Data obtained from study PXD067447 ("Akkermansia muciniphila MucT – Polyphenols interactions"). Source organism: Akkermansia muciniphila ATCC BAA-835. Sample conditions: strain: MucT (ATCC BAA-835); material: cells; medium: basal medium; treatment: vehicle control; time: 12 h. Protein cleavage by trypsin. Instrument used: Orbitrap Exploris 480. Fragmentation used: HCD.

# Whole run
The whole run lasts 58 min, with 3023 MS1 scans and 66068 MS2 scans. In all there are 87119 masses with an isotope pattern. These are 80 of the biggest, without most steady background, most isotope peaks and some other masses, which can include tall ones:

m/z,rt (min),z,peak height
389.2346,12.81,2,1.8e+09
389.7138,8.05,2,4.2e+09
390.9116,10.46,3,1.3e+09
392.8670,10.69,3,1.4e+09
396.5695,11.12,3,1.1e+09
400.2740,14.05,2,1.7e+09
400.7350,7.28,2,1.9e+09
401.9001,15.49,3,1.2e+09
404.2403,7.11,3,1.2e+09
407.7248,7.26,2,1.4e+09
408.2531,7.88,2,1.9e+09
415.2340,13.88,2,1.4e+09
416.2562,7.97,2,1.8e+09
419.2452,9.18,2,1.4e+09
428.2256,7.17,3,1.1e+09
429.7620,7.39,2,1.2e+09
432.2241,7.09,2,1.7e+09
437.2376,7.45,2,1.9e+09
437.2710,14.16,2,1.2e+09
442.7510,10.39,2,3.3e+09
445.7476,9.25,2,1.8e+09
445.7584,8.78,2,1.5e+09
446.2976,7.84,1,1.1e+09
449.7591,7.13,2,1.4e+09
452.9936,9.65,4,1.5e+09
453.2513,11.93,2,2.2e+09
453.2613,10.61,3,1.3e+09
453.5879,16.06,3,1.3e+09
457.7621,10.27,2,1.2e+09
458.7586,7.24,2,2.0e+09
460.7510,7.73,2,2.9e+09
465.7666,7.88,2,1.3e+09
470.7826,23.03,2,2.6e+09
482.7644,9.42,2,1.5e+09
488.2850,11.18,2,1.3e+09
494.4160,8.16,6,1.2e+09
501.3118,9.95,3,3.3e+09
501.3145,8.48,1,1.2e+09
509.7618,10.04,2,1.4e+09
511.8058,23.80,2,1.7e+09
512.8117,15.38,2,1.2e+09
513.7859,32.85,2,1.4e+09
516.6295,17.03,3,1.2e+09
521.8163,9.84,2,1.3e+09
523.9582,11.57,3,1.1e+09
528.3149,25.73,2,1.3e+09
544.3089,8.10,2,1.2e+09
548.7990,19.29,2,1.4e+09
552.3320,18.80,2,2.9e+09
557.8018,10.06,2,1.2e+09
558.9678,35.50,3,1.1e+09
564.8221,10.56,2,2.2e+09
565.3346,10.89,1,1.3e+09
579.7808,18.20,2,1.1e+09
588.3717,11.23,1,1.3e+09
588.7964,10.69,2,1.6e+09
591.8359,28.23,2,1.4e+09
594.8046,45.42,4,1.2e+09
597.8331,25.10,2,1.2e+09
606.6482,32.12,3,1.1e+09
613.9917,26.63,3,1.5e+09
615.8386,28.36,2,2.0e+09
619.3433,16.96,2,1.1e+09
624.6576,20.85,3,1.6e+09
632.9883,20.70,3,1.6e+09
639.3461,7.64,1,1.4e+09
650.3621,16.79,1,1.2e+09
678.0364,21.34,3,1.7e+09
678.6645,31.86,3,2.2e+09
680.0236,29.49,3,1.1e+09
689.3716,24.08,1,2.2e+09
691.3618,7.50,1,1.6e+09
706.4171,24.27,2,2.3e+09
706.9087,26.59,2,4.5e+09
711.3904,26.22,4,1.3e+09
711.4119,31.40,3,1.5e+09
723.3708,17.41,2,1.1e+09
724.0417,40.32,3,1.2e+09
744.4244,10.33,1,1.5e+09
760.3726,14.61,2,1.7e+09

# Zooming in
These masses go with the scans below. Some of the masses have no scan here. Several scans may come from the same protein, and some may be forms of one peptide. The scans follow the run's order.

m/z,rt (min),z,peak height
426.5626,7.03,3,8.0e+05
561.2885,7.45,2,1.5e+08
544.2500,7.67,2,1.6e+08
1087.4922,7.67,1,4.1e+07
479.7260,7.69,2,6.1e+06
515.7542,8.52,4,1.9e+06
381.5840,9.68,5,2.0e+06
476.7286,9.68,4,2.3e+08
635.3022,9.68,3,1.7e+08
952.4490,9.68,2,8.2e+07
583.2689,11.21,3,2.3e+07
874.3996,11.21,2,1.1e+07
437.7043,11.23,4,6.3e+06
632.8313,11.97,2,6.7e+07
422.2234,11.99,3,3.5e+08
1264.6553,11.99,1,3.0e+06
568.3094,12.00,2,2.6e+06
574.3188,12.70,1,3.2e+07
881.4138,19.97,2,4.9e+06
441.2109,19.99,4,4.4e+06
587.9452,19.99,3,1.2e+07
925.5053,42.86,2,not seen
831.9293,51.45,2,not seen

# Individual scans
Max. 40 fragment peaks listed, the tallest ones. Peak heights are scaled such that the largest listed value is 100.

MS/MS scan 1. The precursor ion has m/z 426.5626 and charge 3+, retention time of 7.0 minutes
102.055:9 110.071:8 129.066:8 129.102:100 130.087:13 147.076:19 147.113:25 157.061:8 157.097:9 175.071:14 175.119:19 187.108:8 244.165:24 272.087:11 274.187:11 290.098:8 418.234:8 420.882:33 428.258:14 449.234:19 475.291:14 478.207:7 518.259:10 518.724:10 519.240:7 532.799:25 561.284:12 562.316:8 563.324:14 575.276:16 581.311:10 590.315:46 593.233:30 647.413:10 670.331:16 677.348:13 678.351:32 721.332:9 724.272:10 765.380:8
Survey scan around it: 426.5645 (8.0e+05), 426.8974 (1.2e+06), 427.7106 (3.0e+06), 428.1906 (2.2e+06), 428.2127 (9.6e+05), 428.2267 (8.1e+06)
Candidate: no confident match

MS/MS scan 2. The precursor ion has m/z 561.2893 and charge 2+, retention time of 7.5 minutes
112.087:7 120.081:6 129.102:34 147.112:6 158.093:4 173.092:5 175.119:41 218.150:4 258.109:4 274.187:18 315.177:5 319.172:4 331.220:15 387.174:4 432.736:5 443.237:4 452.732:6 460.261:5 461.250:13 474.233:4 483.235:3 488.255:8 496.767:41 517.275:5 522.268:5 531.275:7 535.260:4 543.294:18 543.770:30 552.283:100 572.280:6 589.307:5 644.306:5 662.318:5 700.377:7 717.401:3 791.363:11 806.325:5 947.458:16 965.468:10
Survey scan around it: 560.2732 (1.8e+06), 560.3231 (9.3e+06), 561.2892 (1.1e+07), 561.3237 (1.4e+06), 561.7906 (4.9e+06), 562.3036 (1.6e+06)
Candidate: EAGFKEERR (0.99)
Source protein: Pseudouridine synthase (Amuc_0242, B2UMD6)
Assigned peaks:
552.283  precursor-H2O++
496.767  y8++
175.119  y1
947.458  b8
331.220  y2
461.250  y7++
791.363  b7
488.255  y8-NH3++
112.087  imm(R-NH3)
700.377  y5-NH3
120.081  imm(F)
572.280  y4-NH3
452.732  y7-NH3++
173.092  a2
460.261  y3
589.307  y4
644.306  b6-H2O
662.318  b6
432.736  y6++
158.093  y1-NH3
443.237  y3-NH3
387.174  b7-H2O++
258.109  b3
474.233  b8++
717.401  y5

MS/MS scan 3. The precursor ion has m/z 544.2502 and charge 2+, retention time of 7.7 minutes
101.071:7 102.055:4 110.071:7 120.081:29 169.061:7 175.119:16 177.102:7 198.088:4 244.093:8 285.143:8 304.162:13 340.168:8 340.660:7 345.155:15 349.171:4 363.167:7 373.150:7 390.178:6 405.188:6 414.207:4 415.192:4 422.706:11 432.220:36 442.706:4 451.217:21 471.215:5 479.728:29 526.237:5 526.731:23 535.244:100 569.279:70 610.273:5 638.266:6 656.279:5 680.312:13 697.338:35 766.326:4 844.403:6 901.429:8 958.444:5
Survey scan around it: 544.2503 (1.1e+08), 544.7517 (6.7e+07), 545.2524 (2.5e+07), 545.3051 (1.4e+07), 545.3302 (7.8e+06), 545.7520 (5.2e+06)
Candidate: EGGFQHQER (0.99)
Source protein: Pseudouridine synthase (Amuc_0242, B2UMD6)
Assigned peaks:
535.244  precursor-H2O++
569.279  y4
432.220  y3
697.338  y5
120.081  imm(F)
479.728  y8++
451.217  y7++
175.119  y1
680.312  y5-NH3
304.162  y2
422.706  y6++
340.168  y5-H2O++
901.429  y7
244.093  b3
285.143  y4++
340.660  y5-NH3++
110.071  imm(H)
101.071  imm(Q)
169.061  b2-H2O
373.150  b4-H2O
844.403  y6
638.266  b6-H2O
390.178  internal-GGFQ
958.444  y8
656.279  b6
471.215  y8-NH3++
415.192  y3-NH3
102.055  a1
766.326  b7-H2O
442.706  y7-NH3++
349.171  y5++
414.207  y3-H2O

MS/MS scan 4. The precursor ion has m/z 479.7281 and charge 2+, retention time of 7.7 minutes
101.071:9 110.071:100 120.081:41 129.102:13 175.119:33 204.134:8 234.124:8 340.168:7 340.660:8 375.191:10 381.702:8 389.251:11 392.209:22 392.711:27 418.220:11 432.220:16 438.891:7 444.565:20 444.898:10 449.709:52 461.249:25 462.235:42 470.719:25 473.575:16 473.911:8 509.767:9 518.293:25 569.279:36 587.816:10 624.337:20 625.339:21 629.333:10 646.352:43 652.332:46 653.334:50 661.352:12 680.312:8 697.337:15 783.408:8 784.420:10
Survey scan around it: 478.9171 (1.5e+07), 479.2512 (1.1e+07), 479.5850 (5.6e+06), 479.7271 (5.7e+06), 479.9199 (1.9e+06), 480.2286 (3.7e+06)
Compared with scan 3, this peptide measures about 129.04 Da lighter. The two peak together, so the shorter may have broken off the longer in the ion source. The peaks in common include scan 3's y1, y3, y4 and y5.
Candidate: GGFQHQER (0.99)
Source protein: Pseudouridine synthase (Amuc_0242, B2UMD6)
Assigned peaks:
110.071  imm(H)
120.081  imm(F)
569.279  y4
175.119  y1
470.719  precursor-H2O++
432.220  y3
697.337  y5
101.071  imm(Q)
680.312  y5-NH3
340.660  y5-NH3++
234.124  a3
340.168  y5-H2O++

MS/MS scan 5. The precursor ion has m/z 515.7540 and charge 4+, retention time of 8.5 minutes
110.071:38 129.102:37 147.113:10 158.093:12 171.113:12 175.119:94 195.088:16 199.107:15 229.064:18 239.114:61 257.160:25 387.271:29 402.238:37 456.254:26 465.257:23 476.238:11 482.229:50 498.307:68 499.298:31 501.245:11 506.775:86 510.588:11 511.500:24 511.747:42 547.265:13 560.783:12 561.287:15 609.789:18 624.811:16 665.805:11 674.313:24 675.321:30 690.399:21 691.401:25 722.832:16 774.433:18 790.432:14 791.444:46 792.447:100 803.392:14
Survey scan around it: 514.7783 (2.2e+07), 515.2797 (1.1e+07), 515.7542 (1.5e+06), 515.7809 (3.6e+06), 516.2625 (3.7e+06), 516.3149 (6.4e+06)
Candidate: REGGFQHQEGGFRENRR (0.90)
Source protein: Pseudouridine synthase (Amuc_0242, B2UMD6)
Assigned peaks:
175.119  y1
511.747  precursor-NH3++++ isotope
110.071  imm(H)
675.321  b6
511.500  precursor-NH3++++
624.811  y10++
561.287  y9++ isotope
547.265  b5
158.093  y1-NH3
560.783  y9++
665.805  b12++

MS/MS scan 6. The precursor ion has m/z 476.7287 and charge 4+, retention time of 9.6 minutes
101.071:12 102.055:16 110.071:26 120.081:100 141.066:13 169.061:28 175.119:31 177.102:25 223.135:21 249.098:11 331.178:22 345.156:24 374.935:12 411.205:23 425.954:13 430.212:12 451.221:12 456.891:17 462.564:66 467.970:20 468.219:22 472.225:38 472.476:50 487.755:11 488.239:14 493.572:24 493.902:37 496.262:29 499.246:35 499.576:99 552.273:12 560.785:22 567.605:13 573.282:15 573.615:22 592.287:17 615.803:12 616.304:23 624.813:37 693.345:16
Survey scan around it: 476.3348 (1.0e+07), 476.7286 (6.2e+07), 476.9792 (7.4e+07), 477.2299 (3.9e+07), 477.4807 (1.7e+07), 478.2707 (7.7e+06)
Against scan 5, the neutral mass is about 156.10 Da lighter. Recurring here: that scan's y1, y9++ and y10++.
Candidate: EGGFQHQEGGFRENRR (0.99)
Source protein: Pseudouridine synthase (Amuc_0242, B2UMD6)
Assigned peaks:
120.081  imm(F)
462.564  y11+++
472.476  precursor-NH3++++
472.225  precursor-H2O++++
624.813  y10++
175.119  y1
496.262  y8++
169.061  b2-H2O
110.071  imm(H)
616.304  y10-NH3++
560.785  y9++
331.178  y8+++
573.615  y14+++ isotope
223.135  y3++
592.287  y15+++
102.055  a1
693.345  y11++
573.282  y14+++
552.273  y9-NH3++
430.212  y14++++
101.071  imm(Q)
615.803  y10-H2O++
487.755  y8-NH3++

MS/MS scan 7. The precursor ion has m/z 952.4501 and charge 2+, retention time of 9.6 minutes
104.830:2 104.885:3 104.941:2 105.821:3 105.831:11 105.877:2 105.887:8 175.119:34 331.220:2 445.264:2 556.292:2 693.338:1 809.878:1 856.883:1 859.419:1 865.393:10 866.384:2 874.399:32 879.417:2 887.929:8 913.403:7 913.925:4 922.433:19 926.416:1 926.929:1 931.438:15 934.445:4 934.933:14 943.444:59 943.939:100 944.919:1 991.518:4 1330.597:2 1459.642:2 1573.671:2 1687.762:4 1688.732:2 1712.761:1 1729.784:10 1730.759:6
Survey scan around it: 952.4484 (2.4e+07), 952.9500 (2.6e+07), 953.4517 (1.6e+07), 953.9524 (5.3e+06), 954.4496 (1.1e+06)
Candidate: EGGFQHQEGGFRENRR (0.99)
Source protein: Pseudouridine synthase (Amuc_0242, B2UMD6)
Assigned peaks:
943.939  precursor-NH3++
943.444  precursor-H2O++
175.119  y1
865.393  b15++
1729.784  b15
887.929  y15++
991.518  y8
331.220  y2
445.264  y3
879.417  y15-NH3++
1330.597  b12
1573.671  b14
1459.642  b13
556.292  y4-H2O
856.883  b15-NH3++
693.338  y11++
1712.761  b15-NH3
859.419  y14++

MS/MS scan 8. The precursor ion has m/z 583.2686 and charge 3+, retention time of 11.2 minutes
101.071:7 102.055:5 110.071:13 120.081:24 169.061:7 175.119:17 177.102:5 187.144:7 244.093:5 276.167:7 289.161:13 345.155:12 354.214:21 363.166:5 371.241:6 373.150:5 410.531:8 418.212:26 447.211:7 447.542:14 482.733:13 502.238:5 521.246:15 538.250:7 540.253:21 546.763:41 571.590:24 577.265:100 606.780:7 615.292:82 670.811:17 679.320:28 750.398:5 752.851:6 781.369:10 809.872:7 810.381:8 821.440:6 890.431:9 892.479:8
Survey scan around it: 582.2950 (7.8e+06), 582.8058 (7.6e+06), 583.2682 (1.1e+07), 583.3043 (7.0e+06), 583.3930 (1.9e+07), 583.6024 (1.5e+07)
Compared with scan 7, this peptide measures about 156.10 Da lighter. Recurring here: that scan's y1. Shifted by that mass, divided by the ion's charge: that scan's y3 to 289.161 (y2 here), y11++ to 615.292 (y10++ here), y14++ to 781.369 (y13++ here), y15++ to 809.872 (y14++ here).
Candidate: EGGFQHQEGGFRENR (0.99)
Source protein: Pseudouridine synthase (Amuc_0242, B2UMD6)
Assigned peaks:
577.265  precursor-H2O+++
615.292  y10++
546.763  y9++
679.320  y11++
120.081  imm(F)
540.253  y14+++
175.119  y1
670.811  y11-NH3++
521.246  y13+++
110.071  imm(H)
482.733  y8++
289.161  y2
781.369  y13++
810.381  y14++ isotope
538.250  y9-NH3++
169.061  b2-H2O
606.780  y10-NH3++
809.872  y14++
101.071  imm(Q)
752.851  y12++
373.150  b4-H2O
102.055  a1
244.093  b3
502.238  y12+++

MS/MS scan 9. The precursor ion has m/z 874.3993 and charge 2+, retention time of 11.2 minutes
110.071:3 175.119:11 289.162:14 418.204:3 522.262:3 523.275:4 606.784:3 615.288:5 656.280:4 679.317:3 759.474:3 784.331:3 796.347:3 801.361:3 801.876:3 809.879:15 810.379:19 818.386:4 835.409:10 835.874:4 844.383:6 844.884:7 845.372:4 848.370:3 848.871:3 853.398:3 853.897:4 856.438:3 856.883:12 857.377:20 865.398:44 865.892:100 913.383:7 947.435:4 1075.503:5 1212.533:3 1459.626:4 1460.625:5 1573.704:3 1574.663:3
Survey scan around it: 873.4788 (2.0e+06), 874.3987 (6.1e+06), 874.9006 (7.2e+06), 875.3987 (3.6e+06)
The same neutral mass as scan 8, in a different charge state and at about the same time. Recurring here: scan 8's y1, y2, y10++, y11++ and y14++.
Candidate: EGGFQHQEGGFRENR (0.99)
Source protein: Pseudouridine synthase (Amuc_0242, B2UMD6)
Assigned peaks:
865.892  precursor-NH3++
865.398  precursor-H2O++
810.379  y14++ isotope
809.879  y14++
289.162  y2
175.119  y1
835.409  y7
913.383  b8
615.288  y10++
1075.503  y9-NH3
1460.625  b13 isotope
947.435  y8-NH3
818.386  y7-NH3
1459.626  b13
656.280  b6
801.361  y14-NH3++
784.331  b7
679.317  y11++
606.784  y10-NH3++
110.071  imm(H)
1573.704  b14
1212.533  y10-NH3
418.204  y3

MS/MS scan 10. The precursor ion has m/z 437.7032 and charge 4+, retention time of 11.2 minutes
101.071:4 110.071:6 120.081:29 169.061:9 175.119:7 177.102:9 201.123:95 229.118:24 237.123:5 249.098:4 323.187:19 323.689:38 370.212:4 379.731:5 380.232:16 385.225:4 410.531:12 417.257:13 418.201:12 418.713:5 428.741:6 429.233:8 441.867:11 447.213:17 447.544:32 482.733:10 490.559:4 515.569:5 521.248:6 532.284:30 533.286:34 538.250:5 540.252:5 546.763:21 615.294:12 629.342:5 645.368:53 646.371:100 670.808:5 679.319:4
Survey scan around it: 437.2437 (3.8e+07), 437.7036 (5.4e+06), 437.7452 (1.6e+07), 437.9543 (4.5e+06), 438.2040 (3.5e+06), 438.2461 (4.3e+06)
Same neutral mass as scan 8, at another charge and at about the same time. The peaks in common include scan 8's y1, y8++, y9++, y10++, y11++, y13+++ and y14+++.
Candidate: EGGFQHQEGGFRENR (0.99)
Source protein: Pseudouridine synthase (Amuc_0242, B2UMD6)
Assigned peaks:
120.081  imm(F)
546.763  y9++
410.531  y10+++
615.294  y10++
418.201  y3
482.733  y8++
169.061  b2-H2O
175.119  y1
110.071  imm(H)
521.248  y13+++
540.252  y14+++
538.250  y9-NH3++
670.808  y11-NH3++
101.071  imm(Q)
679.319  y11++

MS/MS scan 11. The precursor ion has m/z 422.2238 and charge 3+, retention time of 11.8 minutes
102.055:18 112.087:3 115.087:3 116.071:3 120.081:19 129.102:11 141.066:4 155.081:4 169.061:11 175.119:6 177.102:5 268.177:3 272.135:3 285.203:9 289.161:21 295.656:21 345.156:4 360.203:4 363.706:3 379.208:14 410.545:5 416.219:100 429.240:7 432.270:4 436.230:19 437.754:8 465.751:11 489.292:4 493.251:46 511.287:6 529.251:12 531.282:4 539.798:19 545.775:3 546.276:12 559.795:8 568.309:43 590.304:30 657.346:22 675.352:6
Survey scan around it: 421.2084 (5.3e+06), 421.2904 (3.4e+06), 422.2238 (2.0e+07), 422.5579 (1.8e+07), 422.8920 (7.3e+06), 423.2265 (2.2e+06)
Candidate: EGGFRKPGFGGR (0.99)
Source protein: Pseudouridine synthase (Amuc_0242, B2UMD6)
Assigned peaks:
416.219  precursor-H2O+++
493.251  y5
568.309  y11++
590.304  y6
657.346  b6-H2O
289.161  y3
295.656  y6++
120.081  imm(F)
436.230  y4
539.798  y10++
102.055  a1
379.208  y11+++
529.251  b5-H2O
169.061  b2-H2O
285.203  internal-RK
437.754  y8++
559.795  y11-NH3++
429.240  y8-NH3++
511.287  y9++
675.352  b6
175.119  y1
432.270  internal-FRK
489.292  internal-GFRK
360.203  y10+++
531.282  y10-NH3++
155.081  internal-PG
545.775  b11++
112.087  imm(R-NH3)
272.135  y3-NH3

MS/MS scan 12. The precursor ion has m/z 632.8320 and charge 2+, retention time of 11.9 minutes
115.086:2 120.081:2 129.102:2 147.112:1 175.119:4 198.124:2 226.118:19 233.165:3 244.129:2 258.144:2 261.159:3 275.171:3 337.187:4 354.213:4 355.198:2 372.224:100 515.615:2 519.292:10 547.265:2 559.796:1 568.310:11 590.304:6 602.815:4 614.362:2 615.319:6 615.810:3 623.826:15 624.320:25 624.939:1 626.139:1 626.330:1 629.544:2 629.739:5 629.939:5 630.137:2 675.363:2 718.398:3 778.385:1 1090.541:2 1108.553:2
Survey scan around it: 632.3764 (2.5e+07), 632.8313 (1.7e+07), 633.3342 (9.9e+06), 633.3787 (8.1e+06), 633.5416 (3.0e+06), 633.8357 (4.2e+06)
Same neutral mass as scan 11, at another charge and at about the same time. The peaks in common include scan 11's b6, y1, y6 and y11++.
Candidate: EGGFRKPGFGGR (0.90)
Source protein: Pseudouridine synthase (Amuc_0242, B2UMD6)
Assigned peaks:
624.320  precursor-NH3++
623.826  precursor-H2O++
568.310  y11++
590.304  y6
175.119  y1
718.398  y7
1090.541  b11
120.081  imm(F)
675.363  b6
547.265  b5
559.796  y11-NH3++

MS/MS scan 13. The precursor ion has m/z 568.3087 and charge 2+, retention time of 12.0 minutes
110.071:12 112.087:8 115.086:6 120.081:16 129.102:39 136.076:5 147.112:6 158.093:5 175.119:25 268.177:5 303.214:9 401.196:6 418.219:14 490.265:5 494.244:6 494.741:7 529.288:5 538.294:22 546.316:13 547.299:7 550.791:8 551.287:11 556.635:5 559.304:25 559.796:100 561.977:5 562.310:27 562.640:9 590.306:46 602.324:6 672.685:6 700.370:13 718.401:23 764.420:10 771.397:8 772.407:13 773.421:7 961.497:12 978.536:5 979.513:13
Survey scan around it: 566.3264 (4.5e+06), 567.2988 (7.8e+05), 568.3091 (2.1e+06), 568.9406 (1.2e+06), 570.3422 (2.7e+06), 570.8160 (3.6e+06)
Against scan 12, the neutral mass is about 129.05 Da lighter. The peaks in common include that scan's y1, y6 and y7. Moved by the same mass: scan 12's b5 to 418.219 (b4 here), b6 to 546.316 (b5 here), b11 to 961.497 (b10 here).
Candidate: GGFRKPGFGGR (0.60)
Source protein: Pseudouridine synthase (Amuc_0242, B2UMD6), if the peptide is right
Assigned peaks:
559.796  precursor-NH3++
590.306  y6
559.304  precursor-H2O++
175.119  y1
718.401  y7
120.081  imm(F)
418.219  b4
546.316  b5
961.497  b10
112.087  imm(R-NH3)
401.196  b4-NH3
529.288  b5-NH3
158.093  y1-NH3

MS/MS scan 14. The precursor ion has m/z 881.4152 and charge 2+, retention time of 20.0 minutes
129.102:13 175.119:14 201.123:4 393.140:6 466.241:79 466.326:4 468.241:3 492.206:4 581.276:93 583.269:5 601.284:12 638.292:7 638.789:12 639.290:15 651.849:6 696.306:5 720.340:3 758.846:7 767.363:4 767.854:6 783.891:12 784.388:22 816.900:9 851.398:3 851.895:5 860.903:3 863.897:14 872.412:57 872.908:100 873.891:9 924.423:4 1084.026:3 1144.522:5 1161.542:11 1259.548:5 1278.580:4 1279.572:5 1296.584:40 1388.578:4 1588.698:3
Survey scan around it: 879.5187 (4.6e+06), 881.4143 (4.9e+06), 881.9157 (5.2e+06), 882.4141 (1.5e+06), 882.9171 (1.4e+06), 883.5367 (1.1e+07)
Candidate: EVKEDGYFRGDSGFR (0.99)
Source protein: Pseudouridine synthase (Amuc_0242, B2UMD6)
Assigned peaks:
872.908  precursor-NH3++
581.276  y5
466.241  y4
872.412  precursor-H2O++
1296.584  b11
639.290  y11++ isotope
175.119  y1
638.789  y11++
601.284  b5
1161.542  y10
816.900  y14++
758.846  y13-NH3++
638.292  y6
1259.548  y11-NH3
583.269  b5-H2O
1144.522  y10-NH3
1279.572  b11-NH3
1388.578  y12-NH3
924.423  y8-NH3
767.363  y13++
1278.580  b11-H2O
201.123  a2
468.241  b4-H2O

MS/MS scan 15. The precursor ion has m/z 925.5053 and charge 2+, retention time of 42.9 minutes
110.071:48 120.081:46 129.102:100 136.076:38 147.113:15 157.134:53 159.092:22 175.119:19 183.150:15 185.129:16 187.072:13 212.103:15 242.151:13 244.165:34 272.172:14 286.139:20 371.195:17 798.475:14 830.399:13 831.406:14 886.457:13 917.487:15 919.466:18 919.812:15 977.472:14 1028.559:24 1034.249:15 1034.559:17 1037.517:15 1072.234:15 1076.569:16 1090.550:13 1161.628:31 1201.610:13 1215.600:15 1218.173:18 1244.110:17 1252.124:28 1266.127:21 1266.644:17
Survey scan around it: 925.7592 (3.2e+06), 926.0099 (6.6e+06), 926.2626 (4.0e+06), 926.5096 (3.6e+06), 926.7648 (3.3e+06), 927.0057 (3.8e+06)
Candidate: no reliable match

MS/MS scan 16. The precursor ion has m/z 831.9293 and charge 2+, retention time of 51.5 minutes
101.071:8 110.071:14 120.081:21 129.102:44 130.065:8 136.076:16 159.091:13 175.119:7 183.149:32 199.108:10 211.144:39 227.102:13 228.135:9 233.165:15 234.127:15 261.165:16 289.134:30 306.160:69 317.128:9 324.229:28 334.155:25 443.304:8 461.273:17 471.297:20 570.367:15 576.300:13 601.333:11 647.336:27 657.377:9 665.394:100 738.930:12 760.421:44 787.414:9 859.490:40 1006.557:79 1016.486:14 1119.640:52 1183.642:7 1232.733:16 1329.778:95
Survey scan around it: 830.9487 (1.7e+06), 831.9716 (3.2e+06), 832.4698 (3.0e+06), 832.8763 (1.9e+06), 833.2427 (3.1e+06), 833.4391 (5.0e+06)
Candidate: unassigned
Part of the spectrum fits: WFPLLFVLADGKEK, 2+, precursor 831.97. Ions: b2 334.155, y4 461.273, y5 576.300, y6 647.336, b5 657.377, y7 760.421, y8 859.490, y9 1006.557, y10 1119.640, y11 1232.733, y12 1329.778

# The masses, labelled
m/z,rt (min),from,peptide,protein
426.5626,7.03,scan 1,unassigned,-
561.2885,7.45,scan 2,EAGFKEERR,Pseudouridine synthase (B2UMD6)
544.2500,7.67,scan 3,EGGFQHQER,Pseudouridine synthase (B2UMD6)
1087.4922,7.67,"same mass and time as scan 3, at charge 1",EGGFQHQER,Pseudouridine synthase (B2UMD6)
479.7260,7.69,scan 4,GGFQHQER,Pseudouridine synthase (B2UMD6)
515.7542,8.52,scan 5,REGGFQHQEGGFRENRR,Pseudouridine synthase (B2UMD6)
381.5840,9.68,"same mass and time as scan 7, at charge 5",EGGFQHQEGGFRENRR,Pseudouridine synthase (B2UMD6)
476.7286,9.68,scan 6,EGGFQHQEGGFRENRR,Pseudouridine synthase (B2UMD6)
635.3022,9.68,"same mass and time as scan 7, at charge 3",EGGFQHQEGGFRENRR,Pseudouridine synthase (B2UMD6)
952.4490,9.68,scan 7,EGGFQHQEGGFRENRR,Pseudouridine synthase (B2UMD6)
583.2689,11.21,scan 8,EGGFQHQEGGFRENR,Pseudouridine synthase (B2UMD6)
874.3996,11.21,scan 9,EGGFQHQEGGFRENR,Pseudouridine synthase (B2UMD6)
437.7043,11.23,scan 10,EGGFQHQEGGFRENR,Pseudouridine synthase (B2UMD6)
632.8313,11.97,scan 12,EGGFRKPGFGGR,Pseudouridine synthase (B2UMD6)
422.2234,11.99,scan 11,EGGFRKPGFGGR,Pseudouridine synthase (B2UMD6)
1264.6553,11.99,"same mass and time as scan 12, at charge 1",EGGFRKPGFGGR,Pseudouridine synthase (B2UMD6)
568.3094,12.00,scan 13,GGFRKPGFGGR (uncertain),"Pseudouridine synthase (B2UMD6), if the peptide is right"
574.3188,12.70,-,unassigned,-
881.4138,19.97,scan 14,EVKEDGYFRGDSGFR,Pseudouridine synthase (B2UMD6)
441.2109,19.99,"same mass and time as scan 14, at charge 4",EVKEDGYFRGDSGFR,Pseudouridine synthase (B2UMD6)
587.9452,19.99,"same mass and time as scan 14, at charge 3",EVKEDGYFRGDSGFR,Pseudouridine synthase (B2UMD6)
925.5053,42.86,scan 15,unassigned,-
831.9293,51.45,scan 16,unassigned,-

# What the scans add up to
- Scans 2, 3, 4, 5, 6, 7, 8, 9, 10, 11, 12 and 14: 8 peptides of Pseudouridine synthase (Amuc_0242, B2UMD6). These scans cover residues 307-321, 348-356, 372-388, 405-413 and 444-455 of its 467 residues. Scan 13 may belong here too.